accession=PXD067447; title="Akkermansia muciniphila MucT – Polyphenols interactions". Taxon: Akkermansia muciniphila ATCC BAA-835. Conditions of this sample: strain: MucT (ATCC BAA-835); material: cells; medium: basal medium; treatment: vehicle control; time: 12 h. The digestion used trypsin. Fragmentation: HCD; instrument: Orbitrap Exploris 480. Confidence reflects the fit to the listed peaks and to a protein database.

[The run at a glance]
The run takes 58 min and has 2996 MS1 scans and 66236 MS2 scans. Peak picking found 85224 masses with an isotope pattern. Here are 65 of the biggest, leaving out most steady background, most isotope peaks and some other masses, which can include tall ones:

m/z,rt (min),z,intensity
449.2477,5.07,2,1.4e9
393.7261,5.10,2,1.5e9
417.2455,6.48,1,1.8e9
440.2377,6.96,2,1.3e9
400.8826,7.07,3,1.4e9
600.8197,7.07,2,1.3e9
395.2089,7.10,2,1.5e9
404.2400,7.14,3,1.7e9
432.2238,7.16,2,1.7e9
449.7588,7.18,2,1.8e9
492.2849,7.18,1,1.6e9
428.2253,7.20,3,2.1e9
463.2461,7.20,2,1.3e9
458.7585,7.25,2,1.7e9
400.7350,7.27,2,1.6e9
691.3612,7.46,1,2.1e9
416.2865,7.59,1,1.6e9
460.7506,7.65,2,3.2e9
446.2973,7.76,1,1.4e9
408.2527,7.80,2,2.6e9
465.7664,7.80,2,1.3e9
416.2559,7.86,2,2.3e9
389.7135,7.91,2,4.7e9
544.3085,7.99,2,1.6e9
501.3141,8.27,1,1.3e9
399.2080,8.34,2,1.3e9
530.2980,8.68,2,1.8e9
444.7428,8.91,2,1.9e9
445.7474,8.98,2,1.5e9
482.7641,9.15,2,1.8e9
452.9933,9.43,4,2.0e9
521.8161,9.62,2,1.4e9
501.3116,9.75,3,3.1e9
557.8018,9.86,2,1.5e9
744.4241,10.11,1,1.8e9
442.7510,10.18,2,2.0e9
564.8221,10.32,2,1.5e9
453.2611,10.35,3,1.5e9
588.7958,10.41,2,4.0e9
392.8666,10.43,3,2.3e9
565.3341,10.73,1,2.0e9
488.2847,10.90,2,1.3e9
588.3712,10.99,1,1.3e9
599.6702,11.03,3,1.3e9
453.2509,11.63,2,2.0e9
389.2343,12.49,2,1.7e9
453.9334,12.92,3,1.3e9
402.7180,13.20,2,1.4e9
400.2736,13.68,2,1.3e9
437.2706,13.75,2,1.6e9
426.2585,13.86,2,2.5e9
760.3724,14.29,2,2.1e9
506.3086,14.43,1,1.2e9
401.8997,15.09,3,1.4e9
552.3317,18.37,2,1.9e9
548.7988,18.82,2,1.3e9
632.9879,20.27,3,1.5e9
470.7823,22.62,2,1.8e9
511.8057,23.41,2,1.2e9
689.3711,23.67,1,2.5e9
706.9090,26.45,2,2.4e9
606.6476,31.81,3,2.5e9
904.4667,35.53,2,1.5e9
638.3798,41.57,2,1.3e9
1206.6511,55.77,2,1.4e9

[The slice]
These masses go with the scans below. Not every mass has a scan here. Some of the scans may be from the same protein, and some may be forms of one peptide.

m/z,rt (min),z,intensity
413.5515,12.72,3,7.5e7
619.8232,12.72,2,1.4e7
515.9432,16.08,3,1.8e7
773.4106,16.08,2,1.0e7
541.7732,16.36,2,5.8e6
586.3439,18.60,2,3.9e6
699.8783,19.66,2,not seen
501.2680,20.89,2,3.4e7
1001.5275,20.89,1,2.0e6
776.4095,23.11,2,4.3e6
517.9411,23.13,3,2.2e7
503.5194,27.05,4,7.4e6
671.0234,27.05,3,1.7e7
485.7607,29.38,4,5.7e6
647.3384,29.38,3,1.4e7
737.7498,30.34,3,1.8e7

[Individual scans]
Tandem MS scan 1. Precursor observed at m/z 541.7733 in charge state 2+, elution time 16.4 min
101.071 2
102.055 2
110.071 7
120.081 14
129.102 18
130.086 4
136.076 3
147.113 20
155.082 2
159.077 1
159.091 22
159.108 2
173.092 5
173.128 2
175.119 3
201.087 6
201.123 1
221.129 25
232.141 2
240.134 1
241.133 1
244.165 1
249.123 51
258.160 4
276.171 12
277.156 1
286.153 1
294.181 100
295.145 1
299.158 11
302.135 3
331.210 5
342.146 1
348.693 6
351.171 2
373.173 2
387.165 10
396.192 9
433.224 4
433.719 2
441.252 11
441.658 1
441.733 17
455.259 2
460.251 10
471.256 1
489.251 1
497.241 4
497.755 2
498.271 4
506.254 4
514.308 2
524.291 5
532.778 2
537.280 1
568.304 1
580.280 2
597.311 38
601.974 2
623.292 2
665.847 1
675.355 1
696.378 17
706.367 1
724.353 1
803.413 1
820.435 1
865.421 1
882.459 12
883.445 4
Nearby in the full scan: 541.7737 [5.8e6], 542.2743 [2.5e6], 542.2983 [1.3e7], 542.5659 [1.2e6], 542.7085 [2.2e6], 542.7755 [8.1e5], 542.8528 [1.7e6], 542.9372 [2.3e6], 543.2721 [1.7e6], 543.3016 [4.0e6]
Sequence: AEWVHEVGR (confidence 99%)
Peak labels:
mz,ion
102.055,E immonium
110.071,H immonium
159.091,W immonium
173.092,a2
175.119,y1
201.087,b2
232.141,y2
299.158,y5++
331.210,y3
348.693,y6++
387.165,b3
433.224,y7-NH3++
441.733,y7++
460.251,y4
506.254,y8++
580.280,y5-NH3
597.311,y5
623.292,b5
696.378,y6
882.459,y7

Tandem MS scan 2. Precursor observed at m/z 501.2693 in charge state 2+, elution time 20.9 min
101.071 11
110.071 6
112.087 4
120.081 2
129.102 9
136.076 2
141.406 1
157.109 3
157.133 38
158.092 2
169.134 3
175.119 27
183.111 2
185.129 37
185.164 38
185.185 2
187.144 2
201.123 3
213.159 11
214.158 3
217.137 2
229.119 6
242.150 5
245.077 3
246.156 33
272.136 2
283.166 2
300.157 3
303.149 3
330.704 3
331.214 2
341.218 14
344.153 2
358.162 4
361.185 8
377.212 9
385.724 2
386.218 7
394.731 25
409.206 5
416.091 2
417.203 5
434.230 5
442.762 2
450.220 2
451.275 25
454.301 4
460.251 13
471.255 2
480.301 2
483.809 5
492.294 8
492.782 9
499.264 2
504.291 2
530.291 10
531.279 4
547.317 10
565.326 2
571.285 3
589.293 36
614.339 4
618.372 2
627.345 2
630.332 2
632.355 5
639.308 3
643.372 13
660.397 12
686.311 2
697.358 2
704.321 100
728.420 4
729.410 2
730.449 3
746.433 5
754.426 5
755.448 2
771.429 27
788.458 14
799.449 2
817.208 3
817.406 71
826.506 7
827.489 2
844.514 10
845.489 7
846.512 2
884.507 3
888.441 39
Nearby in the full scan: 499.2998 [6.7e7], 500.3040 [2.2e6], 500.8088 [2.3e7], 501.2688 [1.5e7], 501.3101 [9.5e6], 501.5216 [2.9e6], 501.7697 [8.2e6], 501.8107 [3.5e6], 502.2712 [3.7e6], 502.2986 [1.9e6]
Sequence: LAIDEVDAR (confidence 99%)
Peak labels:
mz,ion
112.087,R-NH3 immonium
157.109,y1-H2O
157.133,a2
158.092,y1-NH3
175.119,y1
185.129,b2
201.123,internal ID-CO
229.119,internal ID
245.077,internal DE
246.156,y2
300.157,internal AID
344.153,y3-NH3
358.162,internal IDE
361.185,y3
409.206,y7++
460.251,y4
571.285,y5-H2O
589.293,y5
686.311,y6-H2O
704.321,y6
817.406,y7
888.441,y8
Another precursor seems to contribute: VIQILCRR (2+), giving b2 213.159, b3 341.218, y3 434.230, b4 454.301, y4 547.317, y5 660.397, y6 788.458

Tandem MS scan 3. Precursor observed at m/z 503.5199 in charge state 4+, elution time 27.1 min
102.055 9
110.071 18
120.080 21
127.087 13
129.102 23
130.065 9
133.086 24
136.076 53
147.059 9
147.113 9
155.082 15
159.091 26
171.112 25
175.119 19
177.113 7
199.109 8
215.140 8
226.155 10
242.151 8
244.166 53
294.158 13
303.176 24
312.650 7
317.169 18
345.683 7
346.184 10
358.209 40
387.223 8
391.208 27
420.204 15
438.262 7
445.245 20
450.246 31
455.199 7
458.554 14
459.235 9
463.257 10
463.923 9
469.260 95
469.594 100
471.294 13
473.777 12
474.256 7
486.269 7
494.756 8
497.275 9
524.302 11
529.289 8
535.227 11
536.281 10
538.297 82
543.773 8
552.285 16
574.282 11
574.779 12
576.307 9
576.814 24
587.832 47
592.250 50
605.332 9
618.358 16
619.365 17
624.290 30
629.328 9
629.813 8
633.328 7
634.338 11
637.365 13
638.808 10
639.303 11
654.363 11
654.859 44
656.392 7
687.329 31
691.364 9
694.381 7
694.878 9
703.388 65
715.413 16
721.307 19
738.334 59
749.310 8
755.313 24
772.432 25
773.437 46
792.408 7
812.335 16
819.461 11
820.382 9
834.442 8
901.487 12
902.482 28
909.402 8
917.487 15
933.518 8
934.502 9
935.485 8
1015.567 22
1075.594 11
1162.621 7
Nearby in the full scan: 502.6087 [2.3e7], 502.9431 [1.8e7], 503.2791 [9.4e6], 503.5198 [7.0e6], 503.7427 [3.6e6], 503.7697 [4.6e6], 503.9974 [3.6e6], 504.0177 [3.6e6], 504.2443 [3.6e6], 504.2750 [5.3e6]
Sequence: IQHKPGTLAEVVNC(pam)FQR (confidence 90%)
Peak labels:
mz,ion
102.055,E immonium
110.071,H immonium
120.080,F immonium
175.119,y1
242.151,b2
303.176,y2
312.650,y4++
438.262,b8++
450.246,y3
463.257,b13+++
473.777,b9++
529.289,b10-H2O++
538.297,b10++
587.832,b11++
624.290,y4
633.328,y16+++
637.365,b12++
694.381,b13++
694.878,b13++ M+1
721.307,y5-NH3
738.334,y5
820.382,y6-NH3
1075.594,b10

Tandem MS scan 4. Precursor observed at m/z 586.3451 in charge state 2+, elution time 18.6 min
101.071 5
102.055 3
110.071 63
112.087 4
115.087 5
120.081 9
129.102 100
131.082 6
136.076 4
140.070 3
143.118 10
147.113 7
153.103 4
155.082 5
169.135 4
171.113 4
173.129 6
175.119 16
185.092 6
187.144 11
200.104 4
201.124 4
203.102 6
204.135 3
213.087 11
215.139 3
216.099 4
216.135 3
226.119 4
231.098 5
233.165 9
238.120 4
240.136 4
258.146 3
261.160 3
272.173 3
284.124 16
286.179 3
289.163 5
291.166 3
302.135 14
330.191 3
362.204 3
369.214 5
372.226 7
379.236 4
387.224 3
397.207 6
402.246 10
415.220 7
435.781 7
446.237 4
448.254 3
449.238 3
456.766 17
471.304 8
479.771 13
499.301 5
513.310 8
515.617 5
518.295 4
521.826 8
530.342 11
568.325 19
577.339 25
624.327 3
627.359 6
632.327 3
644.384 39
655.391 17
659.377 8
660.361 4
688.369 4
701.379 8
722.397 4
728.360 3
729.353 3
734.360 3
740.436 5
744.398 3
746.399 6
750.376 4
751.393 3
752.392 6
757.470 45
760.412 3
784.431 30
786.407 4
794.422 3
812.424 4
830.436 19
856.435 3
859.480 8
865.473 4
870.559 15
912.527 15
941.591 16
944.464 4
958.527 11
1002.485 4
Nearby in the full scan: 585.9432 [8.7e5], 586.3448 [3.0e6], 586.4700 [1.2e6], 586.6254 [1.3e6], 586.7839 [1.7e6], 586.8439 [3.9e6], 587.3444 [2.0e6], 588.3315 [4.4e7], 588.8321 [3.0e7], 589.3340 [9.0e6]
Sequence: ETALLNKLNR (confidence 99%)
Peak labels:
mz,ion
102.055,a1
112.087,R-NH3 immonium
175.119,y1
203.102,a2
213.087,b2-H2O
231.098,b2
284.124,b3-H2O
286.179,internal TAL
289.163,y2
302.135,b3
379.236,y6++
387.224,a4
397.207,b4-H2O
402.246,y3
415.220,b4
435.781,y7++
471.304,y8++
513.310,y4-NH3
521.826,y9++
530.342,y4
577.339,precursor-H2O++
627.359,y5-NH3
644.384,y5
740.436,y6-NH3
757.470,y6
870.559,y7
941.591,y8
Another precursor seems to contribute: FLKEGVLNPR (2+), giving b2 261.160, y2 272.173, y4 499.301, b4 518.295, y6 655.391, y7 784.431, y8 912.527

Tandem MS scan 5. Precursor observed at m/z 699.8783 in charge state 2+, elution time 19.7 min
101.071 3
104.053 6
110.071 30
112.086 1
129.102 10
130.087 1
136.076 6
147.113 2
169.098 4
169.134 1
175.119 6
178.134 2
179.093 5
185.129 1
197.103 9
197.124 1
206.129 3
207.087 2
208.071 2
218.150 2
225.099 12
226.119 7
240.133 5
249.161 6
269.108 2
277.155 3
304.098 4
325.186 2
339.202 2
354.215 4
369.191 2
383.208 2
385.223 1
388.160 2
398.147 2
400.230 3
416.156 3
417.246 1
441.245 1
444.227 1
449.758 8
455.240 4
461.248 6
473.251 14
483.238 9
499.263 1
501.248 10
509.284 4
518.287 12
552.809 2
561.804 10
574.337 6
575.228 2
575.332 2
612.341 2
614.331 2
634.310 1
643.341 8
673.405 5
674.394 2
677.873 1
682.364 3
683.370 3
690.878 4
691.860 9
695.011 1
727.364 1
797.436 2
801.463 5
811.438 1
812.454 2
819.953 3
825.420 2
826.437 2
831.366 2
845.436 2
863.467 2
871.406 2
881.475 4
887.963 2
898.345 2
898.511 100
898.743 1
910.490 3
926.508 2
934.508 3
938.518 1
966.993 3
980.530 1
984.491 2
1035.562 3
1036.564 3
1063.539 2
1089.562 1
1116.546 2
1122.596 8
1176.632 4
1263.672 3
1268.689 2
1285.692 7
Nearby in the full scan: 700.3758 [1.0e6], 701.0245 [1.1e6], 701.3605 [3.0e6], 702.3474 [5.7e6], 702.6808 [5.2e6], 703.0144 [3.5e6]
Sequence: LYSHPQVLGQTR (confidence 99%)
Peak labels:
mz,ion
101.071,Q immonium
110.071,H immonium
112.086,R-NH3 immonium
136.076,Y immonium
175.119,y1
197.103,internal SH-CO
207.087,internal SH-H2O
225.099,internal SH
226.119,internal PQ
249.161,a2
277.155,b2
325.186,internal PQV
388.160,internal YSH
441.245,y8-NH3++
444.227,y4-NH3
449.758,y8++
461.248,y4
473.251,a4
483.238,b4-H2O
501.248,b4
509.284,y9-H2O++
518.287,y9++
552.809,y10-H2O++
561.804,y10++
574.337,y5
643.341,y11++
673.405,y6
690.878,precursor-H2O++
797.436,a7
801.463,y7
825.420,b7
881.475,y8-NH3
898.511,y8
938.518,b8
1035.562,y9
1036.564,y9 M+1
1122.596,y10

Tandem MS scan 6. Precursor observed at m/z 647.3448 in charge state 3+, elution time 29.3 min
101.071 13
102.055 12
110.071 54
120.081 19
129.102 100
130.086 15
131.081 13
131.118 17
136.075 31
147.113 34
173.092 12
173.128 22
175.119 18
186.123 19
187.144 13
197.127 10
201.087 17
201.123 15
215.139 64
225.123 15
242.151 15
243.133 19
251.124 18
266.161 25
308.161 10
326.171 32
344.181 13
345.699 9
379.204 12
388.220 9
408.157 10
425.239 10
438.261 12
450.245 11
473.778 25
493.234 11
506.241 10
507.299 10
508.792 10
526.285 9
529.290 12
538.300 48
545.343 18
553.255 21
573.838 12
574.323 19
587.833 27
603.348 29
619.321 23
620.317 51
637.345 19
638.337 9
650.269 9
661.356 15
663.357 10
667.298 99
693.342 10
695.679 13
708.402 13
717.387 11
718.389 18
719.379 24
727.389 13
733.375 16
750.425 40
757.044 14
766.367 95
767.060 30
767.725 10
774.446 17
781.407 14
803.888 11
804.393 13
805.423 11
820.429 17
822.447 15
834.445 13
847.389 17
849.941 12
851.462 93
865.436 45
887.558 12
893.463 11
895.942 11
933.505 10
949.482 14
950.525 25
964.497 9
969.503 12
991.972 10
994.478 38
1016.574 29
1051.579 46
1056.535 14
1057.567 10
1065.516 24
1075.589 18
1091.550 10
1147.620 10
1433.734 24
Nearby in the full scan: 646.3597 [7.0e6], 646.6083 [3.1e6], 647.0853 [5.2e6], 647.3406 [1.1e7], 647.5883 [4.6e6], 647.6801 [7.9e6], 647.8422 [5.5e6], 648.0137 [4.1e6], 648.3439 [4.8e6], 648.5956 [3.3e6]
Against scan 3, the neutral mass is about 71.04 Da lighter. The peaks in common include scan 3's b2, b8++, b9++, b10, b10++, b11++, y1 and y3. Moved by the same mass: scan 3's y4 to 553.255, y5 to 667.298.
Sequence: IQHKPGTLAEVVNCFQR (confidence 99%)
Peak labels:
mz,ion
101.071,Q immonium
102.055,E immonium
110.071,H immonium
120.081,F immonium
175.119,y1
225.123,b2-NH3
242.151,b2
438.261,b8++
450.245,y3
473.778,b9++
507.299,b4
529.290,b10-H2O++
538.300,b10++
553.255,y4
587.833,b11++
650.269,y5-NH3
667.298,y5
766.367,y6
781.407,y14++
849.941,y15++
865.436,y7
994.478,y8
1065.516,y9
1075.589,b10

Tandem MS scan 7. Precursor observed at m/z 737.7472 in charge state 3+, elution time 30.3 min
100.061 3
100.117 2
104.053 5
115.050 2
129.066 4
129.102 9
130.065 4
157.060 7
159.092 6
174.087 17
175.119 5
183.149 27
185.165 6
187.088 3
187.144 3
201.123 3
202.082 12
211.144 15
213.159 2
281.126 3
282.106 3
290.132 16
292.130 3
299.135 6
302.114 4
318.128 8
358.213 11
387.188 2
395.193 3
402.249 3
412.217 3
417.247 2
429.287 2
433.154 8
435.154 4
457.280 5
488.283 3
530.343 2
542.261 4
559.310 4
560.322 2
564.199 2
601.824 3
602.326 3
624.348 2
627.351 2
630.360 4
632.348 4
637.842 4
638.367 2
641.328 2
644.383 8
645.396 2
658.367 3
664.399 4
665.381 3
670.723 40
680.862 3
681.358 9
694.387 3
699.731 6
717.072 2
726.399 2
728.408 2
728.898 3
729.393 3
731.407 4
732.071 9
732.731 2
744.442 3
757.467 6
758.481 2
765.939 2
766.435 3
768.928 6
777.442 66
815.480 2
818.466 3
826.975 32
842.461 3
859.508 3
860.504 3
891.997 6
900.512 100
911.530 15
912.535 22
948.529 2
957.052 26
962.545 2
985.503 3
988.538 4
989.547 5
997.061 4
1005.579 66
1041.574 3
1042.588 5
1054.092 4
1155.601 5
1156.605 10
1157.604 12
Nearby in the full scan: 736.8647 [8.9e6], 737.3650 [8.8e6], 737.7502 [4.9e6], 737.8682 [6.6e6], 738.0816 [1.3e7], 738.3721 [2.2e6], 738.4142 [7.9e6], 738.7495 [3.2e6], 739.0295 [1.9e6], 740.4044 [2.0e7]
Against scan 4, this peptide measures about 1039.54 Da heavier. Recurring here: that scan's y1, y3, y4, y5 and y6.
Sequence: NSPIFVPERETALLNKLNR (confidence 99%)
Peak labels:
mz,ion
174.087,a2
175.119,y1
183.149,internal PI-CO
202.082,b2
211.144,internal PI
281.126,b3-H2O
282.106,b3-NH3
299.135,b3
358.213,internal PIF
395.193,b4-NH3
402.249,y3
412.217,b4
457.280,internal PIFV
530.343,y4
542.261,b5-NH3
627.351,y5-NH3
638.367,y16+++
641.328,b6-NH3
644.383,y5
664.399,y11++
670.723,y17+++
699.731,y18+++
732.071,precursor-NH3+++
757.467,y6
768.928,y13-NH3++
777.442,y13++
818.466,y14-NH3++
826.975,y14++
891.997,y15-NH3++
900.512,y15++
957.052,y16++
997.061,y17-NH3++
1005.579,y17++
Another precursor seems to contribute: MWDEPALAAAQAAK (2+), giving b2 318.128, y4 417.247, b3 433.154, y5 488.283, y7 630.360, y10 911.530, y12 1155.601

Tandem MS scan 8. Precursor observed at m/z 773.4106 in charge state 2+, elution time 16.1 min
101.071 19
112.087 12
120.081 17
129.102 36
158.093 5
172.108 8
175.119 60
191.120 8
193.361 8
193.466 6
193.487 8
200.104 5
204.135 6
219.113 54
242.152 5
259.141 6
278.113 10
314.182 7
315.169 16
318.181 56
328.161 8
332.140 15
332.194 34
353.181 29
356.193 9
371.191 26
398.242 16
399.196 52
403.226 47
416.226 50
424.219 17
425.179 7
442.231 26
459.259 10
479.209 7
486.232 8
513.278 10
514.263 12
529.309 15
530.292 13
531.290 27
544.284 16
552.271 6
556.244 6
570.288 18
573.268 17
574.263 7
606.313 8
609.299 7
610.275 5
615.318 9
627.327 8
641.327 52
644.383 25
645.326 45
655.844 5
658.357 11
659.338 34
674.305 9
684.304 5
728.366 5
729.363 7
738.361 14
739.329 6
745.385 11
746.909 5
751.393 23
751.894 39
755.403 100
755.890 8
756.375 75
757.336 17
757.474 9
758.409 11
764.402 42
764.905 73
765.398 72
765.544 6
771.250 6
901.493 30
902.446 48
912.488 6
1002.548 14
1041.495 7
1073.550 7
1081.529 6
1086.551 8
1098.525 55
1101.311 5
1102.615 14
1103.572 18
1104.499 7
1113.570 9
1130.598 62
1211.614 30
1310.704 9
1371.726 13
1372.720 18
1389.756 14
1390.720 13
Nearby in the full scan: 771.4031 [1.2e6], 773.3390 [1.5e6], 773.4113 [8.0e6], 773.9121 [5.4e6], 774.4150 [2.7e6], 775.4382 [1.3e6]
Sequence: FAVIGRQETQPSGR (confidence 99%)
Peak labels:
mz,ion
101.071,Q immonium
112.087,R-NH3 immonium
120.081,F immonium
158.093,y1-NH3
175.119,y1
191.120,a2
219.113,b2
318.181,b3
399.196,y4-NH3
416.226,y4
544.284,y5
606.313,y11-NH3++
627.327,y6-H2O
644.383,b6
645.326,y6
655.844,y12-NH3++
756.375,y7-H2O
757.336,y7-NH3
764.402,precursor-H2O++
764.905,precursor-NH3++
901.493,b8
902.446,y8
1002.548,b9
1041.495,y9-NH3
1098.525,y10-NH3
1113.570,b10-NH3
1130.598,b10
1211.614,y11-NH3
1310.704,y12-NH3
1371.726,b13
1372.720,b13 M+1

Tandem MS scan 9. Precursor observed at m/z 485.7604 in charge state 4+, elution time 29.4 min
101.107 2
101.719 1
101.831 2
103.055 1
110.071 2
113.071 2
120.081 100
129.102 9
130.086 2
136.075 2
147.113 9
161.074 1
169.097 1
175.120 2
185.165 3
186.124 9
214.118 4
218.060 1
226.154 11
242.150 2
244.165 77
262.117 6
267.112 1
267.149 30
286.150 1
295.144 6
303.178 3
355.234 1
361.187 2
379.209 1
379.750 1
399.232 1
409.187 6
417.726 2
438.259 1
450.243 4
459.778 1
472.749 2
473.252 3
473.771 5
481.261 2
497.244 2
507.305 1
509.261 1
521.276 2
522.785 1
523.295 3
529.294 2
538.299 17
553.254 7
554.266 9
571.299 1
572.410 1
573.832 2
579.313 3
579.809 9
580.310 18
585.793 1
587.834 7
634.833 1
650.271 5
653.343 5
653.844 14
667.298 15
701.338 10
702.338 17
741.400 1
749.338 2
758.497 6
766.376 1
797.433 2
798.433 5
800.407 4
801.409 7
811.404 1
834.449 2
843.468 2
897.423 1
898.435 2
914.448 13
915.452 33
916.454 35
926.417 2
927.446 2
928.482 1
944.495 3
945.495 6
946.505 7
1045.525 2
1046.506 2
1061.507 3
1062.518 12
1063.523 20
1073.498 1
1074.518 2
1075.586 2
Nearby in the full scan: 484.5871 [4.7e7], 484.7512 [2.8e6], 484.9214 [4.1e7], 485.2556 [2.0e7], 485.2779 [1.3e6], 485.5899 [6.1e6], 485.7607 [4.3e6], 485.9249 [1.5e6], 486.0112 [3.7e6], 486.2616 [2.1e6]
Same neutral mass as scan 6, in a different charge state and at about the same time. The peaks in common include scan 6's b10, b10++, b11++, y1, y3, y4, y5 and y6.
Sequence: IQHKPGTLAEVVNCFQR (confidence 99%)
Peak labels:
mz,ion
101.107,K immonium
110.071,H immonium
120.081,F immonium
175.120,y1
242.150,b2
286.150,y2-NH3
303.178,y2
379.209,b3
438.259,b8++
450.243,y3
473.771,b9++
481.261,precursor-H2O++++
507.305,b4
521.276,y14+++
529.294,b10-H2O++
538.299,b10++
553.254,y4
579.313,b11-NH3++
587.834,b11++
650.271,y5-NH3
667.298,y5
749.338,y6-NH3
766.376,y6
1075.586,b10

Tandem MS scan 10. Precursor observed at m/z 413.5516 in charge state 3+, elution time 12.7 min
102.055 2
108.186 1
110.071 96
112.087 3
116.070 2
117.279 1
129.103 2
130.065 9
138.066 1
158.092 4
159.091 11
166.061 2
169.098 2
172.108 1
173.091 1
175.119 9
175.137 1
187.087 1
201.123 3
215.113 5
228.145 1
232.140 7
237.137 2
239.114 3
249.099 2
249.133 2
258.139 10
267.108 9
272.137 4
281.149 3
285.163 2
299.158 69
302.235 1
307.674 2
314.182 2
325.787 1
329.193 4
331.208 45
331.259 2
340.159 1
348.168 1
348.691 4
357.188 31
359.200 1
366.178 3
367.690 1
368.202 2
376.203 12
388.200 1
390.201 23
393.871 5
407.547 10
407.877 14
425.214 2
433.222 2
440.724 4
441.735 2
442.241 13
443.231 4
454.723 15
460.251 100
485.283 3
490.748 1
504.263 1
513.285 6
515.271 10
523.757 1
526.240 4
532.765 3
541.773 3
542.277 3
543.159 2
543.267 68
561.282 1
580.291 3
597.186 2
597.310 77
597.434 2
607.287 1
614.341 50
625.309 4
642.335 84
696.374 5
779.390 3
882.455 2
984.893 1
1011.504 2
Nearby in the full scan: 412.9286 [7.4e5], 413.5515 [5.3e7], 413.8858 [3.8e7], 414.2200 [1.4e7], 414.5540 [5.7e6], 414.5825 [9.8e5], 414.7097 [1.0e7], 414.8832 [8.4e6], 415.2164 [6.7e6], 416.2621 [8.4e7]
Against scan 1, this peptide measures about 156.10 Da heavier. Shared peaks include scan 1's y3, y4, y5, y5++, y6, y6++, y7 and y7++. Moved by the same mass: that scan's b2 to 357.188 (b3 here), b3 to 543.267 (b4 here), b5 to 779.390 (b6 here).
Sequence: RAEWVHEVGR (confidence 99%)
Peak labels:
mz,ion
102.055,E immonium
110.071,H immonium
112.087,R-NH3 immonium
158.092,y1-NH3
159.091,W immonium
175.119,y1
215.113,y2-NH3
228.145,b2
232.140,y2
237.137,internal VH
239.114,internal HE-CO
249.099,internal HE-H2O
267.108,internal HE
272.137,b4++
299.158,y5++
314.182,y3-NH3
329.193,a3
331.208,y3
340.159,b3-NH3
348.168,internal VHE-H2O
348.691,y6++
357.188,b3
366.178,internal VHE
390.201,b6++
407.547,precursor-H2O+++
407.877,precursor-NH3+++
433.222,y7-NH3++
441.735,y7++
442.241,y4-H2O
443.231,y4-NH3
454.723,b7++
460.251,y4
504.263,b8++
515.271,a4
523.757,b9-H2O++
526.240,b4-NH3
532.765,b9++
541.773,y9++
542.277,y9++ M+1
543.267,b4
597.310,y5
614.341,a5
625.309,b5-NH3
642.335,b5
696.374,y6
779.390,b6
882.455,y7
1011.504,y8

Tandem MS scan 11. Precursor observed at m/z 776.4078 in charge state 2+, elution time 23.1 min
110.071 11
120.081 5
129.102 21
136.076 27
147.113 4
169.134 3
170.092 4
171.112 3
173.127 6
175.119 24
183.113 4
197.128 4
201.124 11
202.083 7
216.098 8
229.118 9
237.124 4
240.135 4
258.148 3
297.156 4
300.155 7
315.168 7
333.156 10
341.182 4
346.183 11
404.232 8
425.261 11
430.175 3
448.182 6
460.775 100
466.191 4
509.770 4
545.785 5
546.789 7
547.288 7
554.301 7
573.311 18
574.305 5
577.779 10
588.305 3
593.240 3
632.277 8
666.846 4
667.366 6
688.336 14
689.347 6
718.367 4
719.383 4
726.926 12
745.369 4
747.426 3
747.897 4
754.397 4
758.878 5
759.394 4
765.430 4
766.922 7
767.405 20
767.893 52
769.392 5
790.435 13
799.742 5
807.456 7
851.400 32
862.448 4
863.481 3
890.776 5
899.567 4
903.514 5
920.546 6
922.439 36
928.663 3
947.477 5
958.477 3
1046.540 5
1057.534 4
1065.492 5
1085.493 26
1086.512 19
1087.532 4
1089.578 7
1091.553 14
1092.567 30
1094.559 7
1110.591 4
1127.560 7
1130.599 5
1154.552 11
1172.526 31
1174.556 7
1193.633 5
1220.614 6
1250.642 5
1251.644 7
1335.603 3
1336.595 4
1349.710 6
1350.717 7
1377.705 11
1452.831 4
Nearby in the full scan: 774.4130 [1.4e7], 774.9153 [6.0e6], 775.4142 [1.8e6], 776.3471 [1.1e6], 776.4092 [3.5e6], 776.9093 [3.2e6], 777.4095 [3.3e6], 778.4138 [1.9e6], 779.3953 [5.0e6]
Sequence: NSLMADIPREHIR (confidence 99%)
Peak labels:
mz,ion
110.071,H immonium
175.119,y1
202.083,b2
297.156,b3-H2O
300.155,internal ADI
315.168,b3
404.232,y6++
425.261,y3
460.775,y7++
509.770,y8-NH3++
554.301,y4
632.277,b6
667.366,y11-NH3++
689.347,b12++
719.383,y12++
745.369,b7
767.405,precursor-H2O++
767.893,precursor-NH3++
790.435,y6-NH3
807.456,y6
903.514,y7-NH3
920.546,y7
1089.578,y9-NH3
1127.560,b10
1220.614,y10-NH3
1350.717,y11
1377.705,b12

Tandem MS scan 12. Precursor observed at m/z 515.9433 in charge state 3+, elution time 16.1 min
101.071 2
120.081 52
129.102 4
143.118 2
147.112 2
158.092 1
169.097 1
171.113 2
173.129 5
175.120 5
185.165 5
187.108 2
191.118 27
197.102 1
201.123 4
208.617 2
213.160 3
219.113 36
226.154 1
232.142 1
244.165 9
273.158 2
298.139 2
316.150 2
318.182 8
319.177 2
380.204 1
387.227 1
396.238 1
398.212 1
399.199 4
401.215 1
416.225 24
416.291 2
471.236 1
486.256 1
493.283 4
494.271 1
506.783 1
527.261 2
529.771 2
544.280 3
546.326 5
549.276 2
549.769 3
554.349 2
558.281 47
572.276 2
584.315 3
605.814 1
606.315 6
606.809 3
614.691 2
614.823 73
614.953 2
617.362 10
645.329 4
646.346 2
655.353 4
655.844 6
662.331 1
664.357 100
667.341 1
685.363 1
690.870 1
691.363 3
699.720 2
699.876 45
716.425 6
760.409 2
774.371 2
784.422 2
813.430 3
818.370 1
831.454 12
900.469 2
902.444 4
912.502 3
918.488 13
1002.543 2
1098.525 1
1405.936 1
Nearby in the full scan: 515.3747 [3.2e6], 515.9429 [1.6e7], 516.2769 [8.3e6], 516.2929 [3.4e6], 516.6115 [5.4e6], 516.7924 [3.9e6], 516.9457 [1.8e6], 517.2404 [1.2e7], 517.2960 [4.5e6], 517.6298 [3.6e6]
The same neutral mass as scan 8, in a different charge state and at about the same time. Recurring here: that scan's b2, b3, b9, y1, y4, y5, y6 and y8.
Sequence: FAVIGRQETQPSGR (confidence 99%)
Peak labels:
mz,ion
101.071,Q immonium
120.081,F immonium
143.118,internal AV-CO
158.092,y1-NH3
171.113,internal AV
175.120,y1
185.165,internal VI-CO
191.118,a2
208.617,y4++
213.160,internal VI
219.113,b2
232.142,y2
318.182,b3
319.177,y3
398.212,y4-H2O
399.199,y4-NH3
416.225,y4
527.261,y5-NH3
529.771,y9++
544.280,y5
549.276,y10-H2O++
549.769,y10-NH3++
558.281,y10++
605.814,b11-NH3++
606.315,y11-NH3++
614.823,y11++
645.329,y6
655.353,y12-H2O++
655.844,y12-NH3++
664.357,y12++
690.870,y13-H2O++
691.363,y13-NH3++
699.876,y13++
774.371,y7
902.444,y8
1002.543,b9
1098.525,y10-NH3
Another precursor seems to contribute: LSDVAANTLK (2+), giving y1 147.112, b2 201.123, b3 316.150, b5 486.256, y5 546.326, y6 617.362, y7 716.425, y8 831.454, y9 918.488

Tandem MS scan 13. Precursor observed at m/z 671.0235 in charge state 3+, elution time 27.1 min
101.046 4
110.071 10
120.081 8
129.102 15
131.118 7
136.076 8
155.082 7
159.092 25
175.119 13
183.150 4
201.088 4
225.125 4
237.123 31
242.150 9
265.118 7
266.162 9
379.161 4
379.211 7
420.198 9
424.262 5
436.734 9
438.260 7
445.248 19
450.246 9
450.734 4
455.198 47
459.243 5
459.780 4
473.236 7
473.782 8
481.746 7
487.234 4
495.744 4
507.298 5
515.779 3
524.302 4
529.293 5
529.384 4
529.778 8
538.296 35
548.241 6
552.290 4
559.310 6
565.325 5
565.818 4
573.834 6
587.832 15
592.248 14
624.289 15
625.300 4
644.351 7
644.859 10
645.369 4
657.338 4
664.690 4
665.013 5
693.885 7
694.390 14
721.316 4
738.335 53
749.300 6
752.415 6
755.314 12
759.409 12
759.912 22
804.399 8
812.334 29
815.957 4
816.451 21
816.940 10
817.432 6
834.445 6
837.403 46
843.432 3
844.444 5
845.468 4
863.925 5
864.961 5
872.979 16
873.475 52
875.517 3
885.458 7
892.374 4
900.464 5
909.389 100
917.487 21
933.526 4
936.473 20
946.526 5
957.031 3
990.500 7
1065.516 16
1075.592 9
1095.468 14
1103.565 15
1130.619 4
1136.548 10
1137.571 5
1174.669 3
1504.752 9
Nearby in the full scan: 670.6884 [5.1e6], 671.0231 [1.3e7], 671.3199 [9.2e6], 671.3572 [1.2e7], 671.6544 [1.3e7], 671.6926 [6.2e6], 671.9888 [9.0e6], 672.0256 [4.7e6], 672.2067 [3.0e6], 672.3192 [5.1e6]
Same neutral mass as scan 3, at another charge and at about the same time. Recurring here: that scan's b10, b10++, b11++, b13++, y1, y3, y4 and y5.
Sequence: IQHKPGTLAEVVNC(pam)FQR (confidence 90%)
Peak labels:
mz,ion
110.071,H immonium
120.081,F immonium
175.119,y1
225.125,b2-NH3
242.150,b2
379.211,b3
438.260,b8++
450.246,y3
473.782,b9++
487.234,internal VVNC(pam)
507.298,b4
529.293,b10-H2O++
529.778,b10-NH3++
538.296,b10++
587.832,b11++
624.289,y4
644.351,b6-NH3
665.013,precursor-H2O+++
694.390,b13++
721.316,y5-NH3
738.335,y5
816.940,y14++
837.403,y6
875.517,b8
885.458,y15++
936.473,y7
1065.516,y8
1075.592,b10
1136.548,y9
1174.669,b11
1504.752,y13

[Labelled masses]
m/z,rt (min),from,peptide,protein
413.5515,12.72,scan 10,RAEWVHEVGR,Bifunctional chorismate mutase/prephenate dehydratase (B2UL67)
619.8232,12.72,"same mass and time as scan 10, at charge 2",RAEWVHEVGR,Bifunctional chorismate mutase/prephenate dehydratase (B2UL67)
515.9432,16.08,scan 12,FAVIGRQETQPSGR,Bifunctional chorismate mutase/prephenate dehydratase (B2UL67)
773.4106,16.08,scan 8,FAVIGRQETQPSGR,Bifunctional chorismate mutase/prephenate dehydratase (B2UL67)
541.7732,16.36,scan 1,AEWVHEVGR,Bifunctional chorismate mutase/prephenate dehydratase (B2UL67)
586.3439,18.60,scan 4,ETALLNKLNR,Bifunctional chorismate mutase/prephenate dehydratase (B2UL67)
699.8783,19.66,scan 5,LYSHPQVLGQTR,Bifunctional chorismate mutase/prephenate dehydratase (B2UL67)
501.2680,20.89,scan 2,LAIDEVDAR,Bifunctional chorismate mutase/prephenate dehydratase (B2UL67)
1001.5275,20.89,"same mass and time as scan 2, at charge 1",LAIDEVDAR,Bifunctional chorismate mutase/prephenate dehydratase (B2UL67)
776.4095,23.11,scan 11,NSLMADIPREHIR,Bifunctional chorismate mutase/prephenate dehydratase (B2UL67)
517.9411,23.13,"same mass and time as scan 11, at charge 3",NSLMADIPREHIR,Bifunctional chorismate mutase/prephenate dehydratase (B2UL67)
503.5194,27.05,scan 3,IQHKPGTLAEVVNC(pam)FQR,Bifunctional chorismate mutase/prephenate dehydratase (B2UL67)
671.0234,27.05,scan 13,IQHKPGTLAEVVNC(pam)FQR,Bifunctional chorismate mutase/prephenate dehydratase (B2UL67)
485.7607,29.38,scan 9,IQHKPGTLAEVVNCFQR,Bifunctional chorismate mutase/prephenate dehydratase (B2UL67)
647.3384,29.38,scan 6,IQHKPGTLAEVVNCFQR,Bifunctional chorismate mutase/prephenate dehydratase (B2UL67)
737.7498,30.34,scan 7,NSPIFVPERETALLNKLNR,Bifunctional chorismate mutase/prephenate dehydratase (B2UL67)

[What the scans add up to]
- Scans 1, 2, 3, 4, 5, 6, 7, 8, 9, 10, 11, 12 and 13: 9 peptides of Bifunctional chorismate mutase/prephenate dehydratase (Amuc_0009, B2UL67). These scans cover residues 36-44, 52-61, 67-85, 197-209, 211-222, 286-299 and 308-324 of its 385 residues.